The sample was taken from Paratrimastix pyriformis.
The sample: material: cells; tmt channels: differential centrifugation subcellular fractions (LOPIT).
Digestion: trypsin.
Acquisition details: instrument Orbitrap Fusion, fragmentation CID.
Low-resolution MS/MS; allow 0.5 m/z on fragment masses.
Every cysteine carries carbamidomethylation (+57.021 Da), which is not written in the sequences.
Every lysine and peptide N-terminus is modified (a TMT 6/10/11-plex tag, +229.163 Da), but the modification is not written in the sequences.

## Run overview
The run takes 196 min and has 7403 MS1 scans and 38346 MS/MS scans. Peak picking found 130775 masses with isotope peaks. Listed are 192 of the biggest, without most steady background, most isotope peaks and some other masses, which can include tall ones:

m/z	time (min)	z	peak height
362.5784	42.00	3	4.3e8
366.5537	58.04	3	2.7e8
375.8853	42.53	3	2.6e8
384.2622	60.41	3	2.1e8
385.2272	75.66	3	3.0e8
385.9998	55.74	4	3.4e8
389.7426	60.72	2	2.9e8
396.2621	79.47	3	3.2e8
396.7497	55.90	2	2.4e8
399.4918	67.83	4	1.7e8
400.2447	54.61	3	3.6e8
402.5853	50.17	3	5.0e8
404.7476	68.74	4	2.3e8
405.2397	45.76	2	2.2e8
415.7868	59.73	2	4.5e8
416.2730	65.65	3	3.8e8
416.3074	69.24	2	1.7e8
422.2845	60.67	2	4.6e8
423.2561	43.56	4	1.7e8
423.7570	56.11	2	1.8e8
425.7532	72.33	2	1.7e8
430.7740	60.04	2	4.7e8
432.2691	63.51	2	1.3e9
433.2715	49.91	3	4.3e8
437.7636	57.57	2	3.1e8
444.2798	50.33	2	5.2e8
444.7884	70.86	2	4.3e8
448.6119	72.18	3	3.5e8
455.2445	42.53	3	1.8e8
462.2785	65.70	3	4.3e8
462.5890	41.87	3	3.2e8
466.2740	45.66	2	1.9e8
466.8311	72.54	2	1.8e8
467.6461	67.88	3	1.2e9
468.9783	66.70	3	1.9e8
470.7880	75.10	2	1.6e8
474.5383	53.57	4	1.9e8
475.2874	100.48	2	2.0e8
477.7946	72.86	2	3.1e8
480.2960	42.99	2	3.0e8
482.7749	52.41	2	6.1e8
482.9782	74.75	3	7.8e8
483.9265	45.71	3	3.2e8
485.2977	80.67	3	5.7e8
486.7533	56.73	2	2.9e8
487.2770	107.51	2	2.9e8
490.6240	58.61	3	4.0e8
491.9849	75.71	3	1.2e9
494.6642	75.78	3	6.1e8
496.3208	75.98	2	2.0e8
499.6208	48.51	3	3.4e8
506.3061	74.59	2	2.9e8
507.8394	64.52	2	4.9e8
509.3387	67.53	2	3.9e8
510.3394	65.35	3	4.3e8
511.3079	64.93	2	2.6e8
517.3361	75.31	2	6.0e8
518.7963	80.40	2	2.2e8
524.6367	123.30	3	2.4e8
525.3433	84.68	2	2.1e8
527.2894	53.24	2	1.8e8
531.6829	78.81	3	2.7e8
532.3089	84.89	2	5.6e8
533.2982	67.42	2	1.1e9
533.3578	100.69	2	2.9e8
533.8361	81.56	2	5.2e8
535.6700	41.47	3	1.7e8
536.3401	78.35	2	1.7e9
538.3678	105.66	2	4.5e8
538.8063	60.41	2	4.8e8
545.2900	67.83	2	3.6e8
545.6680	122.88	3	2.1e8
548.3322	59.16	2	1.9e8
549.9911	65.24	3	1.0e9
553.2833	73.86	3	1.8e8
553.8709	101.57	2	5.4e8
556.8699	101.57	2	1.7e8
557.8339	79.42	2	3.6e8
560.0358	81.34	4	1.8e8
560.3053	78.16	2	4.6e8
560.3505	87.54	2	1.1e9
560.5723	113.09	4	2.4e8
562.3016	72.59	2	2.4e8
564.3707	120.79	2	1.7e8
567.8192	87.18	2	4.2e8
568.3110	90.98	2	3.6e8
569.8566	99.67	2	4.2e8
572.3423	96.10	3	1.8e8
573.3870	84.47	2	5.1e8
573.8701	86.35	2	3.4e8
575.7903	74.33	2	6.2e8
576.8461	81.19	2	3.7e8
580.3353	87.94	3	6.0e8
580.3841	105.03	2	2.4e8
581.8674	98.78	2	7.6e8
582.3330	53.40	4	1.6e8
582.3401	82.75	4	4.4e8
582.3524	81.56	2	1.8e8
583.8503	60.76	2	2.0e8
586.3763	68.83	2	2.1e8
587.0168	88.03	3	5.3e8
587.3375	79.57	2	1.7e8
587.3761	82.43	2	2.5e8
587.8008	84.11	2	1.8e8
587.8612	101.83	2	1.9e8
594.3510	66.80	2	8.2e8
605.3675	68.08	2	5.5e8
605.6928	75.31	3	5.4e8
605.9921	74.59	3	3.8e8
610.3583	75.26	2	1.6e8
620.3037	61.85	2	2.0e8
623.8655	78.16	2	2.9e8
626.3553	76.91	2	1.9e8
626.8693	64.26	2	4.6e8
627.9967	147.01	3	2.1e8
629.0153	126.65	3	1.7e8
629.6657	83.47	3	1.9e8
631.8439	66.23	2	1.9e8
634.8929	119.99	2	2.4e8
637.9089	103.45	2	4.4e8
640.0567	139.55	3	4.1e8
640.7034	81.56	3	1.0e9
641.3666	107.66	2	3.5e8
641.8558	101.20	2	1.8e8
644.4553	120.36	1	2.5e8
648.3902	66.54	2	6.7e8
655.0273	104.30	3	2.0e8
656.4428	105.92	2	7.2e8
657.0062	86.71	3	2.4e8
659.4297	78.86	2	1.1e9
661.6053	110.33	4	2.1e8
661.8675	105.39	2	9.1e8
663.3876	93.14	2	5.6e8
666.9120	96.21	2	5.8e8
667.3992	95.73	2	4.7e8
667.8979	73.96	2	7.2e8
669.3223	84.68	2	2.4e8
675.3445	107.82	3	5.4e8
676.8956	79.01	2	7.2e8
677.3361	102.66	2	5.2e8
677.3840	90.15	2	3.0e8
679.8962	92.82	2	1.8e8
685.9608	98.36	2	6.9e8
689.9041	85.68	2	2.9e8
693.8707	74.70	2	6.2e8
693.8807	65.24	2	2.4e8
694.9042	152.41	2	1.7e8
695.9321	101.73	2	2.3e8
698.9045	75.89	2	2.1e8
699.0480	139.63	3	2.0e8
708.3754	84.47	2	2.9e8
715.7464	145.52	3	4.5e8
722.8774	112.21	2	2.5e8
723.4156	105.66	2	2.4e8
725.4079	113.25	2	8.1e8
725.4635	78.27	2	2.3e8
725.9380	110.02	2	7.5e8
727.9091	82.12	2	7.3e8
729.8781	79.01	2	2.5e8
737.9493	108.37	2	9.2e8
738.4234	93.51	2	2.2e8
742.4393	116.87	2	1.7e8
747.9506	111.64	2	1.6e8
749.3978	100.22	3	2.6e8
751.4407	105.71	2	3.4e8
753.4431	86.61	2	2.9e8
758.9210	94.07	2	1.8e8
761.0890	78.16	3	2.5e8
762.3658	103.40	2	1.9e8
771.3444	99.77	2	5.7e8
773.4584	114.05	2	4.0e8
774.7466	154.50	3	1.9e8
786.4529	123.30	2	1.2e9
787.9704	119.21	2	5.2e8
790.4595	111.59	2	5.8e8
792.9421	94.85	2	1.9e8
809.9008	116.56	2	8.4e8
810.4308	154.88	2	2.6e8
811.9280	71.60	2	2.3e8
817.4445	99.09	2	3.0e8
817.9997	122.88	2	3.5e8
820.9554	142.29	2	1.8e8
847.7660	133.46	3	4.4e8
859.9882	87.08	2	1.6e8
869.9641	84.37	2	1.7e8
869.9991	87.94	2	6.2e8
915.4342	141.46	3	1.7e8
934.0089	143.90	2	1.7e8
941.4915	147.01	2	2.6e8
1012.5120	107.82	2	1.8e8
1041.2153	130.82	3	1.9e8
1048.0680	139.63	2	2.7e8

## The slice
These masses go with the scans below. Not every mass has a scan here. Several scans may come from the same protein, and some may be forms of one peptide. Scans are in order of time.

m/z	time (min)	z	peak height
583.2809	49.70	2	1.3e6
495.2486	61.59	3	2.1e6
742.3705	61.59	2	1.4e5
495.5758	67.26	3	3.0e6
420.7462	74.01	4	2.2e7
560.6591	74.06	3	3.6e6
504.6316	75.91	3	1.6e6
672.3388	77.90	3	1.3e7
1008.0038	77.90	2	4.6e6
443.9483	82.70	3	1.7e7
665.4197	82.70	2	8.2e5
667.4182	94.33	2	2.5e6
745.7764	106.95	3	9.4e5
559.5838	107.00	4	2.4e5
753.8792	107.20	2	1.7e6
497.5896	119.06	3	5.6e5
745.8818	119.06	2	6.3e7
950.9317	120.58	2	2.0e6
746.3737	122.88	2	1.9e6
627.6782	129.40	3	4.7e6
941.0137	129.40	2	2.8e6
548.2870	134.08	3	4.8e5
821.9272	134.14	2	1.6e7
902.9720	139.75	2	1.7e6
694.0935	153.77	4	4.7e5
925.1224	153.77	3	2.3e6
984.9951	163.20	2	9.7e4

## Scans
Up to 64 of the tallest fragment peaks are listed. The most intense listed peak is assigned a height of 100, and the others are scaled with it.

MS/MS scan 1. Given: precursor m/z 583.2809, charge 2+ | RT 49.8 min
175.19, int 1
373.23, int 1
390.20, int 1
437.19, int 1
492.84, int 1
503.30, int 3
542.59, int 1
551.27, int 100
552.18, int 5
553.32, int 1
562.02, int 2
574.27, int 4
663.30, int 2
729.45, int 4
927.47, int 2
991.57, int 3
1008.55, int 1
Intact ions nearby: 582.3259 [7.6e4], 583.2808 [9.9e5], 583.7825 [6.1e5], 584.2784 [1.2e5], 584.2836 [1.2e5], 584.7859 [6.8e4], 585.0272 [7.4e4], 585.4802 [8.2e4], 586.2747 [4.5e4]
Fragment assignments: 175.19 y1, 390.20 b1, 437.19 y3, 503.30 b2, 574.27 precursor-H2O²⁺, 663.30 y5, 729.45 b4, 991.57 b6
Ranked matches:
* CLPEM(ox)DR, probability 80%
* other, probability 20%
Protein: Glycine cleavage system protein L (PAPYR_5544, A0ABQ8UH81), if the peptide is right

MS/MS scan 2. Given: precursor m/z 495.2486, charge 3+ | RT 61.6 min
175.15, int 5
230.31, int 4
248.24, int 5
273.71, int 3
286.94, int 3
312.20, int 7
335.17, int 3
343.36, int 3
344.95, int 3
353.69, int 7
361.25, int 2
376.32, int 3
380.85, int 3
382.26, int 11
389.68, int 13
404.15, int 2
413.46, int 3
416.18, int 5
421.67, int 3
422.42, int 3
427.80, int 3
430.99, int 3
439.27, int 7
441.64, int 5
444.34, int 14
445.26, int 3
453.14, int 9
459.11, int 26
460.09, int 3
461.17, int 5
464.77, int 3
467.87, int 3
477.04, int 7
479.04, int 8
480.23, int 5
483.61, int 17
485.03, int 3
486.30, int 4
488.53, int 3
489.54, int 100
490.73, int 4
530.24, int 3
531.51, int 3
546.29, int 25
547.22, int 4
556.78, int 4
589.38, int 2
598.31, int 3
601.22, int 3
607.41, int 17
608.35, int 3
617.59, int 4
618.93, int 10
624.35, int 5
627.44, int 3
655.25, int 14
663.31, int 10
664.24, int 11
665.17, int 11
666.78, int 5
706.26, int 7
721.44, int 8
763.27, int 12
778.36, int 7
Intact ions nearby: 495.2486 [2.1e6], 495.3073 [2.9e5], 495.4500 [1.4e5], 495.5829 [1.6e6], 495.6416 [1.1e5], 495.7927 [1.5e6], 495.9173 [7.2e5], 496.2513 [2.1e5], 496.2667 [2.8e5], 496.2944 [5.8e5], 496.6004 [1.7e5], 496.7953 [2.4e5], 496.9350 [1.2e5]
Fragment assignments: 175.15 y1, 312.20 y2, 343.36 b1, 353.69 y5²⁺, 382.26 y6²⁺, 389.68 b5²⁺, 439.27 y7²⁺, 444.34 b2, 445.26 b2 isotope, 489.54 precursor-H2O³⁺, 546.29 y4, 547.22 y4 isotope, 589.38 b3-H2O, 607.41 b3, 608.35 b3 isotope, 655.25 b9²⁺, 706.26 y5, 721.44 b4, 763.27 y6, 778.36 b5
Ranked matches:
* LTYNGCSFHR, probability 99%
Protein: Peptidyl-prolyl cis-trans isomerase (PAPYR_35, A0ABQ8UZP7)

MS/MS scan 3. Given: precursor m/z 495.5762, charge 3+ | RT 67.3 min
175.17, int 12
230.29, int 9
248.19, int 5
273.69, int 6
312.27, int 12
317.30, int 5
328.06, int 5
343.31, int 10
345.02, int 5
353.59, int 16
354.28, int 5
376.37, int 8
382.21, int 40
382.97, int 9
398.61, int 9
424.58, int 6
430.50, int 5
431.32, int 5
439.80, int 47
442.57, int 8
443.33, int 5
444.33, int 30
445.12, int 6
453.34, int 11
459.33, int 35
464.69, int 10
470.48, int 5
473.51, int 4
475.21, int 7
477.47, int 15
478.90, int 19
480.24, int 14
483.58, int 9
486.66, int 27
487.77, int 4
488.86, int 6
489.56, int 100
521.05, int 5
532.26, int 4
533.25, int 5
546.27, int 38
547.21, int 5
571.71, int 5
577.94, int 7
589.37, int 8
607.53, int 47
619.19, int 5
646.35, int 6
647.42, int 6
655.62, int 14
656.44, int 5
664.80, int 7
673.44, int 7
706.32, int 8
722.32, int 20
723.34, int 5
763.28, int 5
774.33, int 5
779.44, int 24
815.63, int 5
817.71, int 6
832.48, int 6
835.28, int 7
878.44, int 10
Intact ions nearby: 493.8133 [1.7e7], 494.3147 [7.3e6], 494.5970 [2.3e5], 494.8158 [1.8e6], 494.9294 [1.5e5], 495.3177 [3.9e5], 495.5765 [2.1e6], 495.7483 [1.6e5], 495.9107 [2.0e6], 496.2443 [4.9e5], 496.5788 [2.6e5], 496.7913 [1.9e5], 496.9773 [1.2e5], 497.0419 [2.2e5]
Compared with scan 2, this peptide measures about 0.98 Da heavier. The peaks in common include scan 2's b3, y1, y2, y4, y5, y5²⁺, y6 and y6²⁺.
Fragment assignments: 175.17 y1, 230.29 y3²⁺ or y5-H2O³⁺, 273.69 y4²⁺, 312.27 y2, 343.31 b1, 353.59 y5²⁺, 382.21 y6²⁺, 439.80 y7²⁺, 444.33 b2, 459.33 y3, 489.56 precursor-H2O³⁺, 546.27 y4, 547.21 y4 isotope, 589.37 b3-H2O, 607.53 b3, 706.32 y5, 722.32 b4, 723.34 b4 isotope, 763.28 y6, 779.44 b5, 878.44 y7
Ranked matches:
* LTYN(deam)GCSFHR, probability 99%
Protein: Peptidyl-prolyl cis-trans isomerase (PAPYR_35, A0ABQ8UZP7)

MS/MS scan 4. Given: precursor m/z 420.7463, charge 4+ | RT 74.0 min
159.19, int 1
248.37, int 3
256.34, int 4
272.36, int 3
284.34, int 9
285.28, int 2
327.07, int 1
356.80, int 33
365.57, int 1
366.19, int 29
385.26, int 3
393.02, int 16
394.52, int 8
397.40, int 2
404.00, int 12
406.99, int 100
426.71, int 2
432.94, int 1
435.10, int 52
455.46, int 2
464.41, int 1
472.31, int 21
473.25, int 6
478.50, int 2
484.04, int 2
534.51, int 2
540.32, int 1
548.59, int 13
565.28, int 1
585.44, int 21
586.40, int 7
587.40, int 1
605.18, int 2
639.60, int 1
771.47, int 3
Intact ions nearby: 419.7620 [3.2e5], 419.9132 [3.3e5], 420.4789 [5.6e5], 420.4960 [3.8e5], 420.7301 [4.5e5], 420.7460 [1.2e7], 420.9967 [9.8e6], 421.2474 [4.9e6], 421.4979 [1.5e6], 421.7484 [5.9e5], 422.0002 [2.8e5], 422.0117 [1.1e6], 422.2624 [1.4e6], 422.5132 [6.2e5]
Fragment assignments: 272.36 y2, 366.19 y10³⁺, 385.26 y3, 404.00 y11³⁺, 406.99 y7²⁺, 435.10 b6²⁺, 455.46 y8²⁺, 472.31 b2, 473.25 b2 isotope, 548.59 y10²⁺, 585.44 b3, 586.40 b3 isotope, 771.47 b5
Ranked matches:
* ELLEGPEAARLPR, probability 99%
Protein: LUC7 related protein (PAPYR_3621, A0ABQ8UQB8)

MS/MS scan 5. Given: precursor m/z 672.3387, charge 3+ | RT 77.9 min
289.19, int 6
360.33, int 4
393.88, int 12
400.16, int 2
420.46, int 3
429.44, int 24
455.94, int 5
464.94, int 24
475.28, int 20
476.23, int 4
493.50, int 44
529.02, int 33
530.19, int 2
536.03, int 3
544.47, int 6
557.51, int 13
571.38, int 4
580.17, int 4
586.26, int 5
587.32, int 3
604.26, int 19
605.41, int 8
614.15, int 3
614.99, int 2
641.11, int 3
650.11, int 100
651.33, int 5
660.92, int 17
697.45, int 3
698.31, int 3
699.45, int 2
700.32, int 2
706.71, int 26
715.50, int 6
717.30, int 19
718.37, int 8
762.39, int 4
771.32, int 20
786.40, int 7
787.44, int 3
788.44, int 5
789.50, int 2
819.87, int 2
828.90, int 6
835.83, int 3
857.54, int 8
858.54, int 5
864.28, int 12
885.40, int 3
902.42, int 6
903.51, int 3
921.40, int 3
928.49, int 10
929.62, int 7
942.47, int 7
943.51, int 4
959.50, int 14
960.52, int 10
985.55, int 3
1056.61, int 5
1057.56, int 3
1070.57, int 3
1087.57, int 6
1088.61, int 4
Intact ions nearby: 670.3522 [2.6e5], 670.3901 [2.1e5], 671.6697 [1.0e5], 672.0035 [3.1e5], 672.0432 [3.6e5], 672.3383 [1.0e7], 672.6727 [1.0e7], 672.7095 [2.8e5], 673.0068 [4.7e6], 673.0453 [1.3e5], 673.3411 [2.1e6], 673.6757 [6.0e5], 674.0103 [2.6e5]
Fragment assignments: 289.19 y2, 360.33 y3, 393.88 b6²⁺, 400.16 b2, 429.44 b7²⁺, 464.94 b8²⁺, 475.28 y4, 476.23 y4 isotope, 493.50 b9²⁺, 529.02 b10²⁺, 544.47 y11²⁺, 557.51 b11²⁺, 604.26 y5, 605.41 y5 isotope, 650.11 b13²⁺, 706.71 b14²⁺ or y15-H2O²⁺, 717.30 y6, 718.37 y6 isotope, 771.32 y7-NH3 or b15²⁺, 786.40 b6, 787.44 b6 isotope, 788.44 y7, 789.50 y7 isotope, 857.54 b7, 858.54 b7 isotope, 864.28 b17²⁺, 902.42 y8, 903.51 y8 isotope, 928.49 b8, 959.50 y9, 960.52 y9 isotope, 985.55 b9, 1056.61 b10, 1057.56 b10 isotope, 1087.57 y11, 1088.61 y11 isotope
Ranked matches:
* AVEGEAAAGAGNALEDANR, probability 99%
Protein: Eukaryotic translation initiation factor 2 subunit beta (PAPYR_1563, A0ABQ8URW9)

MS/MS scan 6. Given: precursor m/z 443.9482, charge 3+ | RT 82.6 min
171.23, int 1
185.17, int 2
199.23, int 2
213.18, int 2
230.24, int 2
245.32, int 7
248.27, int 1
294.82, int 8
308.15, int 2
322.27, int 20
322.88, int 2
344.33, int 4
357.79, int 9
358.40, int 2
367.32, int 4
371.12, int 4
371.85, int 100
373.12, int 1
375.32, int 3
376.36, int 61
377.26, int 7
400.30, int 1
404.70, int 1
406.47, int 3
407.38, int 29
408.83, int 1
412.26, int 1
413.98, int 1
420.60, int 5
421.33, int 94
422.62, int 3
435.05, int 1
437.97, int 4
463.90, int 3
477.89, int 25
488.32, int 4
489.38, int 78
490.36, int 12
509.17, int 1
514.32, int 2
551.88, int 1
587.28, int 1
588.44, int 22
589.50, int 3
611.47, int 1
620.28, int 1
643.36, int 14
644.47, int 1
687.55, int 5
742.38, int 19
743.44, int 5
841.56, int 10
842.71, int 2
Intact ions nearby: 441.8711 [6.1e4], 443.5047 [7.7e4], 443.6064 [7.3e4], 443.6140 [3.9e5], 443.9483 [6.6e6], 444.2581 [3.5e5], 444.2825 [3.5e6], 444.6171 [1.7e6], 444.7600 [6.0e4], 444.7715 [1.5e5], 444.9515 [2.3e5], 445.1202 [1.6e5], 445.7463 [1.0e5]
Fragment assignments: 245.32 y2²⁺, 294.82 y3²⁺, 322.27 b3²⁺, 344.33 y4²⁺, 367.32 b1, 371.85 b4²⁺, 376.36 y1, 377.26 y1 isotope, 421.33 b5²⁺, 477.89 b6²⁺, 489.38 y2, 490.36 y2 isotope, 514.32 b2, 588.44 y3, 589.50 y3 isotope, 643.36 b3, 644.47 b3 isotope, 687.55 y4, 742.38 b4, 743.44 b4 isotope, 841.56 b5, 842.71 b5 isotope
Ranked matches:
* HFEVVLK, probability 99%
Protein: Eukaryotic translation initiation factor 2 subunit beta (PAPYR_1563, A0ABQ8URW9)

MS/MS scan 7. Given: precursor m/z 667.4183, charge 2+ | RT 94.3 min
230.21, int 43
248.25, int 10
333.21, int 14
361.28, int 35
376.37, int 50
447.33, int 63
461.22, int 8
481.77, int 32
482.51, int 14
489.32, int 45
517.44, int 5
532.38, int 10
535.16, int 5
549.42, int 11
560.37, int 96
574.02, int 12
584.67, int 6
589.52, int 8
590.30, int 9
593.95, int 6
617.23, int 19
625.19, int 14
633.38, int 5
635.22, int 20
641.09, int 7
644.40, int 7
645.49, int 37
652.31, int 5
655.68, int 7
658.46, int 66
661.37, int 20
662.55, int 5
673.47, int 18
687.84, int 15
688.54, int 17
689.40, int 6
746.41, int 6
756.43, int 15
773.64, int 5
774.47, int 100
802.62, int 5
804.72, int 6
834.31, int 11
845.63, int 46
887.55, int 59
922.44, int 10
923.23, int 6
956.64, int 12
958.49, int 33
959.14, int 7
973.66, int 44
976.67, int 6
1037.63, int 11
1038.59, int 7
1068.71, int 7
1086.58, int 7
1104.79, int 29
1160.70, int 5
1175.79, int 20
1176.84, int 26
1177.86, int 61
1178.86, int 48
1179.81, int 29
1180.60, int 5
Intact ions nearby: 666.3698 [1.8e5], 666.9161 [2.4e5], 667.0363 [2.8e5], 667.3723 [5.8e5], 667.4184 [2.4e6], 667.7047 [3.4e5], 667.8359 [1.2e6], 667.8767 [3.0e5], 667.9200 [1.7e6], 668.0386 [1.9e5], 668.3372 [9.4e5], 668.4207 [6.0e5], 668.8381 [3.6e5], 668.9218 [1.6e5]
Fragment assignments: 333.21 a1, 361.28 b1, 376.37 y1, 447.33 y2, 461.22 a2, 489.32 b2, 532.38 a3, 560.37 b3 or y3, 633.38 a4, 644.40 b4-NH3, 658.46 precursor-H2O²⁺, 661.37 b4, 662.55 b4 isotope, 673.47 y4, 746.41 a5, 756.43 b5-H2O, 774.47 y5 or b5, 845.63 y6, 887.55 b6, 956.64 y7-NH3, 958.49 b7, 973.66 y7
Ranked matches:
* MQATLLAK, probability 99%
Protein: F-box domain-containing protein (PAPYR_3798, A0ABQ8ULK2)

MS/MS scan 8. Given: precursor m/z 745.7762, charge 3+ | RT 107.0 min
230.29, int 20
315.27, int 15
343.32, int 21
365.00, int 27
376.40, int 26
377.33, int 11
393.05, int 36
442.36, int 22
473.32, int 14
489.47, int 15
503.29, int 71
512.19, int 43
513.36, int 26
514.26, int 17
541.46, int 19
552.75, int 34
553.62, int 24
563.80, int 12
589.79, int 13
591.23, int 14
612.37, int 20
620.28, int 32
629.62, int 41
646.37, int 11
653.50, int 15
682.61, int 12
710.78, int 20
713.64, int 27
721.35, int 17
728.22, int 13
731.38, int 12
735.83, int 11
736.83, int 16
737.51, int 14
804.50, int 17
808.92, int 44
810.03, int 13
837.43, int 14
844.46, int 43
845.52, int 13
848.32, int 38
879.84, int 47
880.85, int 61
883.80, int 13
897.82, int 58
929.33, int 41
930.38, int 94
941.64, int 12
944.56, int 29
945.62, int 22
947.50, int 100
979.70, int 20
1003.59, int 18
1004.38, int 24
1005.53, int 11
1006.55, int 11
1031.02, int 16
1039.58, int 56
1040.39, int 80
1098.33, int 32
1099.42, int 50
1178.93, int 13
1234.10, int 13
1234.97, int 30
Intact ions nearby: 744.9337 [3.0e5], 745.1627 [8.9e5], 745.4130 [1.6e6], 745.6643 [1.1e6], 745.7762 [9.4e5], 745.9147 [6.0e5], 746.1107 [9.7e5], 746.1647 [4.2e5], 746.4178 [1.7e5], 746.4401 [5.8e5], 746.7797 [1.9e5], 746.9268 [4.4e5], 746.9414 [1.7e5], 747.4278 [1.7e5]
Fragment assignments: 315.27 a1 or y3²⁺, 343.32 b1, 365.00 y4²⁺, 442.36 b2, 541.46 b3, 563.80 b10-H2O²⁺, 589.79 y8²⁺, 612.37 y3-NH3, 629.62 y3, 646.37 y9²⁺ or b11²⁺, 710.78 y11²⁺, 848.32 y14²⁺, 897.82 y15²⁺, 944.56 y6 or b8, 947.50 y16²⁺, 1031.02 b16²⁺
Ranked matches:
* IVVSSTGALSFSEVPKR, probability 99%
Protein: Glycine cleavage system protein L (PAPYR_5544, A0ABQ8UH81)

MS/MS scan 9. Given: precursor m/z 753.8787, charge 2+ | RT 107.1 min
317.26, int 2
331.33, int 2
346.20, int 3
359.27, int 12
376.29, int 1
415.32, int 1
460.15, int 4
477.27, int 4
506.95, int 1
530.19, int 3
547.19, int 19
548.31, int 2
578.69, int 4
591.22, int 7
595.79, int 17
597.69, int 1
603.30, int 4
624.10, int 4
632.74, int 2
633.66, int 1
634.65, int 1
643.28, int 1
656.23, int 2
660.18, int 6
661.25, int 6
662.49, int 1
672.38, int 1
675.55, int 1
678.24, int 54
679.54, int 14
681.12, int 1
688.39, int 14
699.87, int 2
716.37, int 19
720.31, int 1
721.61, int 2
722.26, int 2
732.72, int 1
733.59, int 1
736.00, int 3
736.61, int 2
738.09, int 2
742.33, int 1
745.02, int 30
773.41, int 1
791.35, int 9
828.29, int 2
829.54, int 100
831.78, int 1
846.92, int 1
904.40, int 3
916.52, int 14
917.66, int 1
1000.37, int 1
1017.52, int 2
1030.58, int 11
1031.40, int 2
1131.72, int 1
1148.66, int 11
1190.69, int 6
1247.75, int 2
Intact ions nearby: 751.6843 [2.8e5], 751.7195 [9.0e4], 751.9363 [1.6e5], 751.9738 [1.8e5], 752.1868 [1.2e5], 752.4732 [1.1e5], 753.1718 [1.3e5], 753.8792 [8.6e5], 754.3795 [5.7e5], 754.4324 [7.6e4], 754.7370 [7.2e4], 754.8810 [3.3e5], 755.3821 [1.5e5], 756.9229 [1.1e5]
Fragment assignments: 359.27 b1, 460.15 y4-NH3, 477.27 y4, 591.22 y5, 603.30 b3, 678.24 y6, 688.39 a4, 716.37 b4, 745.02 precursor-H2O²⁺, 791.35 y7, 829.54 b5, 904.40 y8, 916.52 b6, 917.66 b6 isotope, 1030.58 b7, 1031.40 b7 isotope, 1148.66 y10, 1190.69 b8
Ranked matches:
* EPM(ox)IISNCGQL, probability 99%
Protein: Peptidyl-prolyl cis-trans isomerase (PAPYR_35, A0ABQ8UZP7)

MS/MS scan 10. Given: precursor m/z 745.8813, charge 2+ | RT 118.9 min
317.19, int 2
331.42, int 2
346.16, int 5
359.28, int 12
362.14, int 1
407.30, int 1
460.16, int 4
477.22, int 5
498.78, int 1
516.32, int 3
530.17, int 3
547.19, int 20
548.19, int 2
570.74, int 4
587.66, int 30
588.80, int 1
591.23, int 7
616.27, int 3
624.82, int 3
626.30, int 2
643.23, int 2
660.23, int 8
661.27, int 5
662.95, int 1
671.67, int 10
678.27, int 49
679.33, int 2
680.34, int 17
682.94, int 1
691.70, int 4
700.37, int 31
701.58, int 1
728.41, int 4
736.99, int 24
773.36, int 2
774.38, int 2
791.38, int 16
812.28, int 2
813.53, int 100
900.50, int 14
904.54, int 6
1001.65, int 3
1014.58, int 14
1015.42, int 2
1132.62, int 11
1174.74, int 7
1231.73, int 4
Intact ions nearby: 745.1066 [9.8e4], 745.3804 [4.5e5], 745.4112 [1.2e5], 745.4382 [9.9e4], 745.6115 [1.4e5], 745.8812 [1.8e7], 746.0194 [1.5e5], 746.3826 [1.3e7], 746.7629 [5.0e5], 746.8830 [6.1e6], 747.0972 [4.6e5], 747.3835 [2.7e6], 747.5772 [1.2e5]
Relative to scan 9, this peptide measures about 15.99 Da lighter. Shared peaks include scan 9's b1, y4, y5, y6, y7 and y8. Shifted by that mass: scan 9's b4 to 700.37, b5 to 813.53, b6 to 900.50, b7 to 1014.58, b8 to 1174.74.
Fragment assignments: 317.19 y3, 359.28 b1, 460.16 y4-NH3, 477.22 y4, 591.23 y5, 660.23 y6-H2O, 678.27 y6, 679.33 y6 isotope, 700.37 b4, 736.99 precursor-H2O²⁺, 773.36 y7-H2O, 791.38 y7, 813.53 b5, 900.50 b6, 904.54 y8, 1014.58 b7, 1015.42 b7 isotope, 1132.62 y10, 1174.74 b8, 1231.73 b9
Ranked matches:
* EPMIISNCGQL, probability 99%
Protein: Peptidyl-prolyl cis-trans isomerase (PAPYR_35, A0ABQ8UZP7)

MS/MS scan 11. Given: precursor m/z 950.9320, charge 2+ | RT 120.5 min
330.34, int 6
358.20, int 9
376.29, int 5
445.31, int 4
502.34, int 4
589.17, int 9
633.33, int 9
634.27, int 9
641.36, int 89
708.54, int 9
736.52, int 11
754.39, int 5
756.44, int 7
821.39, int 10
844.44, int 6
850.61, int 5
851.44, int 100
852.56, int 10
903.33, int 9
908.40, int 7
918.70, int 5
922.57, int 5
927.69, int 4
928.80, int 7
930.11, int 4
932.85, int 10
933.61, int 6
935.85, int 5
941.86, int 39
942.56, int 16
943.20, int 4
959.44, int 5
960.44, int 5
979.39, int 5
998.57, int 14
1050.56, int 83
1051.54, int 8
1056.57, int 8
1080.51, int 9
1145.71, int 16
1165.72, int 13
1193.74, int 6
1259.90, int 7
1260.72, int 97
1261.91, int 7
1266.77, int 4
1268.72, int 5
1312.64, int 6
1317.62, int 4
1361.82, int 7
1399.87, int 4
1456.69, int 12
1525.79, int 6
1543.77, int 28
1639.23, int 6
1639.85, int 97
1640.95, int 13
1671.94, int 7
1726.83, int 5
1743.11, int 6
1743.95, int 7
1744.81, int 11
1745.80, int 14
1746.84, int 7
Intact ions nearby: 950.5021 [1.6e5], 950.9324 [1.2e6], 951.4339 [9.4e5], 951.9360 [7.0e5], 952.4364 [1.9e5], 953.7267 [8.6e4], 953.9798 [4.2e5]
Fragment assignments: 330.34 a1, 358.20 b1, 445.31 b2, 502.34 b3, 641.36 y5, 708.54 a5, 736.52 b5, 756.44 y6, 851.44 b6, 852.56 b6 isotope, 903.33 y7, 941.86 precursor-H2O²⁺, 998.57 b7, 1050.56 y8, 1051.54 y8 isotope, 1145.71 b8, 1165.72 y9, 1260.72 b9, 1261.91 b9 isotope, 1312.64 y10, 1361.82 b10, 1456.69 y12, 1525.79 y13-H2O, 1543.77 y13, 1639.85 b12, 1640.95 b12 isotope, 1726.83 b13
Ranked matches:
* QSGSFDFFDTYDSR, probability 99%
Protein: F-box domain-containing protein (PAPYR_3798, A0ABQ8ULK2)

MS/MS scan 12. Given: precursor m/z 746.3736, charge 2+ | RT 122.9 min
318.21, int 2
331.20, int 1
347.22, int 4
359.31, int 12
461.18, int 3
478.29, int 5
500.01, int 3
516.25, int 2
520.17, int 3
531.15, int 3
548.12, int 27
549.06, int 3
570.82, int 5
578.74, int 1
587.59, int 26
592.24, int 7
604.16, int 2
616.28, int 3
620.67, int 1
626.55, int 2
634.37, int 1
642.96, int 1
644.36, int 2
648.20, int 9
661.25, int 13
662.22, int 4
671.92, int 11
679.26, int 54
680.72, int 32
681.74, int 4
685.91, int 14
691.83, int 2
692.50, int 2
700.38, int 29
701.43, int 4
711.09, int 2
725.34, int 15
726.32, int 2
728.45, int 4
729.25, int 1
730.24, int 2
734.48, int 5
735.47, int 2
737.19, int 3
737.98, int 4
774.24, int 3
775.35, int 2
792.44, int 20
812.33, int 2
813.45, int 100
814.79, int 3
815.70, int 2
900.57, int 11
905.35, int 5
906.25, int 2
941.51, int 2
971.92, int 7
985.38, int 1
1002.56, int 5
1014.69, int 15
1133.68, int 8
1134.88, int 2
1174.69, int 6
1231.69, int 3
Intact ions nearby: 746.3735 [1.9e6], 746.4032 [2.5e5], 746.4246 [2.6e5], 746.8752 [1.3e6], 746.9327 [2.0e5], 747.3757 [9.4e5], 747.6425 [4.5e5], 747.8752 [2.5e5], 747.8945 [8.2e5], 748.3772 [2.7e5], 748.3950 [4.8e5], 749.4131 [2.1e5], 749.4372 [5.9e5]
Relative to scan 10, the neutral mass is about 0.98 Da heavier. Shared peaks include scan 10's b1, b4, b5, b6, b7, b8 and b9.
Fragment assignments: 318.21 y3, 359.31 b1, 461.18 y4-NH3, 478.29 y4, 587.59 b3, 592.24 y5, 661.25 y6-H2O, 679.26 y6, 700.38 b4, 701.43 b4 isotope, 792.44 y7, 813.45 b5, 900.57 b6, 1014.69 b7, 1133.68 y10, 1174.69 b8, 1231.69 b9
Ranked matches:
* EPMIISNCGQ(deam)L, probability 98%
Protein: Peptidyl-prolyl cis-trans isomerase (PAPYR_35, A0ABQ8UZP7)

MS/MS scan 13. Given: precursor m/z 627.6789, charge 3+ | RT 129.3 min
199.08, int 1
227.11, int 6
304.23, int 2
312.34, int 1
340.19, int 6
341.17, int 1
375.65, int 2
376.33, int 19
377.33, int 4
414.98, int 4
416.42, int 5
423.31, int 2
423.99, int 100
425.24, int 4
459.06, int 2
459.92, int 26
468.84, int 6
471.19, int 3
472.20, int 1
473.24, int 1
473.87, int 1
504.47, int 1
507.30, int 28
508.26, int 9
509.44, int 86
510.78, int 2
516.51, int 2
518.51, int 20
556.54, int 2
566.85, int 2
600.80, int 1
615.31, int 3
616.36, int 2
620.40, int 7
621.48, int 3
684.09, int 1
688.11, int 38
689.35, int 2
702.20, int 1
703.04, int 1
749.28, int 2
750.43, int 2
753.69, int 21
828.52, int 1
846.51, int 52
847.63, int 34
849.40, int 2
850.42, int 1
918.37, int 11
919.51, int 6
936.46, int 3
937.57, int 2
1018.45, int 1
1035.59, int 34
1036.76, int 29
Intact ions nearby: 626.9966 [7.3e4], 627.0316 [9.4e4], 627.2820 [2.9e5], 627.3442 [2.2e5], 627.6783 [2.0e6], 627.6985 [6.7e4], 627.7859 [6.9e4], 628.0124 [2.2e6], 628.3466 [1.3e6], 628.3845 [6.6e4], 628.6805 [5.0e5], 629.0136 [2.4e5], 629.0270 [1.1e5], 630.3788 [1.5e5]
Fragment assignments: 376.33 y1, 377.33 y1 isotope, 416.42 b7-H2O²⁺, 423.99 y5²⁺, 459.92 b8-H2O²⁺, 468.84 b8²⁺, 507.30 y2, 508.26 y2 isotope, 509.44 b9-H2O²⁺, 518.51 b9²⁺, 566.85 b10²⁺, 615.31 b5, 620.40 y3, 621.48 y3 isotope, 688.11 b12²⁺, 753.69 b13²⁺, 846.51 y5, 847.63 y5 isotope, 849.40 b7, 850.42 b7 isotope, 918.37 b8-H2O, 919.51 b8-H2O isotope, 936.46 b8, 937.57 b8 isotope, 1035.59 b9
Ranked matches:
* GGN(deam)GVSFSVPEIMK, probability 95%
Protein: Glycine cleavage system protein L (PAPYR_5544, A0ABQ8UH81)

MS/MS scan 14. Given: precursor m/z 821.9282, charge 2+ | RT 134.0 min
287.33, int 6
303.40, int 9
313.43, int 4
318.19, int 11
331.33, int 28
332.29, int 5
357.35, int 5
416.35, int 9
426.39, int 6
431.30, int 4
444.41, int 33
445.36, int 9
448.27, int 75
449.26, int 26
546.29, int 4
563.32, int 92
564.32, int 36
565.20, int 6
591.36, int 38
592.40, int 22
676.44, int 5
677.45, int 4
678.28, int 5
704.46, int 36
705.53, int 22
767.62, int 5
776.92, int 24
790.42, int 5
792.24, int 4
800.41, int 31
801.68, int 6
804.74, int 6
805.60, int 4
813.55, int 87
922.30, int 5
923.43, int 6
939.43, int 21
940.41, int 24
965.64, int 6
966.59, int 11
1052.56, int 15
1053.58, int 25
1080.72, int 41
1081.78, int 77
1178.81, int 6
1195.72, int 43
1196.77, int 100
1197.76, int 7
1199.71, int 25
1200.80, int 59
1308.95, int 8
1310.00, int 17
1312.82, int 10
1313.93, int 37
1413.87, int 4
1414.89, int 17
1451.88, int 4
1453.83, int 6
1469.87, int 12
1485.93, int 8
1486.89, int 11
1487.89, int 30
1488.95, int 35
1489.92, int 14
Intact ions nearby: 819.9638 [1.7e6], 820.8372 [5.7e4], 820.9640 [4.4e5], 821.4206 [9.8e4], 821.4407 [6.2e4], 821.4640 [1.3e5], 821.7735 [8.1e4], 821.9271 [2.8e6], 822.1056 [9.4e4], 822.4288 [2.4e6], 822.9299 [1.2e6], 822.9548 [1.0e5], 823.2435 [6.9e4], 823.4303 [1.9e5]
Fragment assignments: 303.40 a1, 318.19 y2-NH3, 331.33 b1, 416.35 a2, 426.39 b2-H2O, 431.30 y3-NH3, 444.41 b2, 445.36 b2 isotope, 448.27 y3, 449.26 y3 isotope, 546.29 y4-NH3, 563.32 y4, 564.32 y4 isotope, 591.36 b3, 676.44 a4, 678.28 y5, 704.46 b4, 801.68 b5-NH3, 939.43 y7, 965.64 b6, 1052.56 y8, 1080.72 b7, 1178.81 b8-NH3, 1195.72 b8, 1199.71 y9, 1308.95 b9, 1312.82 y10, 1451.88 b10-NH3
Ranked matches:
* TIFINFDDICR, probability 99%
Protein: Eukaryotic translation initiation factor 2 subunit beta (PAPYR_1563, A0ABQ8URW9)

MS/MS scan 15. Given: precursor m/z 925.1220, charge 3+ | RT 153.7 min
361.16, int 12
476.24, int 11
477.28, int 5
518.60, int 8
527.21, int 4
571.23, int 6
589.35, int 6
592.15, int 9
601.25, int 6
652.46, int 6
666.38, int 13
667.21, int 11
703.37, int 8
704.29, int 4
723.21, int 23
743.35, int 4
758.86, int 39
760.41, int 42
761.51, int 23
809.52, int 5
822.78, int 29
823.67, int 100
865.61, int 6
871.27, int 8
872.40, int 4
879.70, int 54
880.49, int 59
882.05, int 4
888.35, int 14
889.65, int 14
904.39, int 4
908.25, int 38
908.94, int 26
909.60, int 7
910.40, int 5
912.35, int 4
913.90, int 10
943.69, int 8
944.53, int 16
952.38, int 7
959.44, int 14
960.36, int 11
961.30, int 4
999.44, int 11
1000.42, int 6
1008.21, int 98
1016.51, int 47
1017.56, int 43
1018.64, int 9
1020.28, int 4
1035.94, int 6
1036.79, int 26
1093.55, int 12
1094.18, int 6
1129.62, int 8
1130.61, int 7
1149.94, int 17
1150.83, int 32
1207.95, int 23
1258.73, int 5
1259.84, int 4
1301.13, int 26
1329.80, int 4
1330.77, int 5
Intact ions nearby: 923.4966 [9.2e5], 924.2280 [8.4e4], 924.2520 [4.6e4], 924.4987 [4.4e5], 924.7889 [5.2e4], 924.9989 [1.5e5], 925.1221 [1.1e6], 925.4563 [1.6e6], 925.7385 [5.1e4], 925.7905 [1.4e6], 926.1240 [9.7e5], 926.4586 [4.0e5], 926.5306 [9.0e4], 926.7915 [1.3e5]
Fragment assignments: 361.16 y3, 476.24 y4, 527.21 b7²⁺, 589.35 y5, 666.38 b9²⁺, 703.37 y6, 704.29 y6 isotope, 743.35 y7-NH3, 758.86 b11²⁺, 760.41 y7, 761.51 y7 isotope, 822.78 b12²⁺, 879.70 b13²⁺, 888.35 y8, 908.25 b14²⁺, 943.69 b15²⁺, 952.38 b6, 959.44 y9, 999.44 y10-NH3, 1000.42 y10-NH3 isotope, 1016.51 y10, 1035.94 b17²⁺, 1129.62 y11, 1149.94 b19²⁺, 1207.95 y22²⁺, 1258.73 y12, 1259.84 y12 isotope
Ranked matches:
* EPDHLMTFMLAELGAQGNLDGER, probability 99%
Protein: Eukaryotic translation initiation factor 2 subunit beta (PAPYR_1563, A0ABQ8URW9)

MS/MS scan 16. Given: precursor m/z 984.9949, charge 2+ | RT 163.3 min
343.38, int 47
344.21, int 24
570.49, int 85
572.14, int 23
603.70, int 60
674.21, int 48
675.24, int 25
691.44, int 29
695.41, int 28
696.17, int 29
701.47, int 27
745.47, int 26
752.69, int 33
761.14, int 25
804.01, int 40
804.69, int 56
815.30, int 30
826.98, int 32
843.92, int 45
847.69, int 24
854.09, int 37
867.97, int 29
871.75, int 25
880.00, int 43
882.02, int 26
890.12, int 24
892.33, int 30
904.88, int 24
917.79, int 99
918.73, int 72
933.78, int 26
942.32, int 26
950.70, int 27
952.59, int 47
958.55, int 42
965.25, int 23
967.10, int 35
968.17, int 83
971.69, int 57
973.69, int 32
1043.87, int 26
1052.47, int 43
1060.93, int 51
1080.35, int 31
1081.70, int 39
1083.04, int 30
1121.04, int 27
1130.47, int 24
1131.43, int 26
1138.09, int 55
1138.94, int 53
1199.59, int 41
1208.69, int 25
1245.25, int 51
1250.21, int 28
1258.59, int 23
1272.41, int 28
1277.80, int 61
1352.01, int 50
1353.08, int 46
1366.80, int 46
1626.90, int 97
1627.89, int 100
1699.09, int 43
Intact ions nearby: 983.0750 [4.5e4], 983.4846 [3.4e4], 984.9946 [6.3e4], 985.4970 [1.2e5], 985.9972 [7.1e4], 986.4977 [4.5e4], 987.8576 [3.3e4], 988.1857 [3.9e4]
Fragment assignments: nothing assigned
Ranked matches: none found

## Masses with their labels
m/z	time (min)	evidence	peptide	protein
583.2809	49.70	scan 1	CLPEM(ox)DR (uncertain)	Glycine cleavage system protein L (A0ABQ8UH81), if the peptide is right
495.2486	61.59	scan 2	LTYNGCSFHR	Peptidyl-prolyl cis-trans isomerase (A0ABQ8UZP7)
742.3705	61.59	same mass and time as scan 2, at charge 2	LTYNGCSFHR	Peptidyl-prolyl cis-trans isomerase (A0ABQ8UZP7)
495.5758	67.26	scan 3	LTYN(deam)GCSFHR	Peptidyl-prolyl cis-trans isomerase (A0ABQ8UZP7)
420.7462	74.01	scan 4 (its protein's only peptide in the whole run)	ELLEGPEAARLPR	LUC7 related protein (A0ABQ8UQB8) (rests on one peptide)
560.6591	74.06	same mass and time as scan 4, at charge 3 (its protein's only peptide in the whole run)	ELLEGPEAARLPR	LUC7 related protein (A0ABQ8UQB8) (rests on one peptide)
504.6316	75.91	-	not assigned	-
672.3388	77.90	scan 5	AVEGEAAAGAGNALEDANR	Eukaryotic translation initiation factor 2 subunit beta (A0ABQ8URW9)
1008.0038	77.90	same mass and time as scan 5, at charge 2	AVEGEAAAGAGNALEDANR	Eukaryotic translation initiation factor 2 subunit beta (A0ABQ8URW9)
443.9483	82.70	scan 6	HFEVVLK	Eukaryotic translation initiation factor 2 subunit beta (A0ABQ8URW9)
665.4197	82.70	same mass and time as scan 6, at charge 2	HFEVVLK	Eukaryotic translation initiation factor 2 subunit beta (A0ABQ8URW9)
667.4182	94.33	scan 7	MQATLLAK	F-box domain-containing protein (A0ABQ8ULK2)
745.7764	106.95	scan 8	IVVSSTGALSFSEVPKR	Glycine cleavage system protein L (A0ABQ8UH81)
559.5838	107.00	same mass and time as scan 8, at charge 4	IVVSSTGALSFSEVPKR	Glycine cleavage system protein L (A0ABQ8UH81)
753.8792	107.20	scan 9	EPM(ox)IISNCGQL	Peptidyl-prolyl cis-trans isomerase (A0ABQ8UZP7)
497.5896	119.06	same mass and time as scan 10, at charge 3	EPMIISNCGQL	Peptidyl-prolyl cis-trans isomerase (A0ABQ8UZP7)
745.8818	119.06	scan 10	EPMIISNCGQL	Peptidyl-prolyl cis-trans isomerase (A0ABQ8UZP7)
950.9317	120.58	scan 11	QSGSFDFFDTYDSR	F-box domain-containing protein (A0ABQ8ULK2)
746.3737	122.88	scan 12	EPMIISNCGQ(deam)L	Peptidyl-prolyl cis-trans isomerase (A0ABQ8UZP7)
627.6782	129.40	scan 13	GGN(deam)GVSFSVPEIMK	Glycine cleavage system protein L (A0ABQ8UH81)
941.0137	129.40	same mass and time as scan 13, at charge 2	GGN(deam)GVSFSVPEIMK	Glycine cleavage system protein L (A0ABQ8UH81)
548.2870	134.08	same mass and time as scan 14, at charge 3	TIFINFDDICR	Eukaryotic translation initiation factor 2 subunit beta (A0ABQ8URW9)
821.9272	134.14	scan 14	TIFINFDDICR	Eukaryotic translation initiation factor 2 subunit beta (A0ABQ8URW9)
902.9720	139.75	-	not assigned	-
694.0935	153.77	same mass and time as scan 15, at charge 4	EPDHLMTFMLAELGAQGNLDGER	Eukaryotic translation initiation factor 2 subunit beta (A0ABQ8URW9)
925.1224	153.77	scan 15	EPDHLMTFMLAELGAQGNLDGER	Eukaryotic translation initiation factor 2 subunit beta (A0ABQ8URW9)
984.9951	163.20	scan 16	not assigned	-

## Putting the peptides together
- Scans 2, 3, 9, 10 and 12: 2 peptides of Peptidyl-prolyl cis-trans isomerase (PAPYR_35, A0ABQ8UZP7). These scans cover residues 48-57 and 157-167 of its 167 residues.
- Scans 5, 6, 14 and 15: 4 peptides of Eukaryotic translation initiation factor 2 subunit beta (PAPYR_1563, A0ABQ8URW9). These scans cover residues 49-67, 109-119, 124-146 and 158-164 of its 224 residues.
- Scans 7 and 11: 2 peptides of F-box domain-containing protein (PAPYR_3798, A0ABQ8ULK2). These scans cover residues 45-52 and 63-76 of its 445 residues.
- Scans 8 and 13: 2 peptides of Glycine cleavage system protein L (PAPYR_5544, A0ABQ8UH81). These scans cover residues 72-85 and 159-175 of its 493 residues. Scan 1 may belong here too.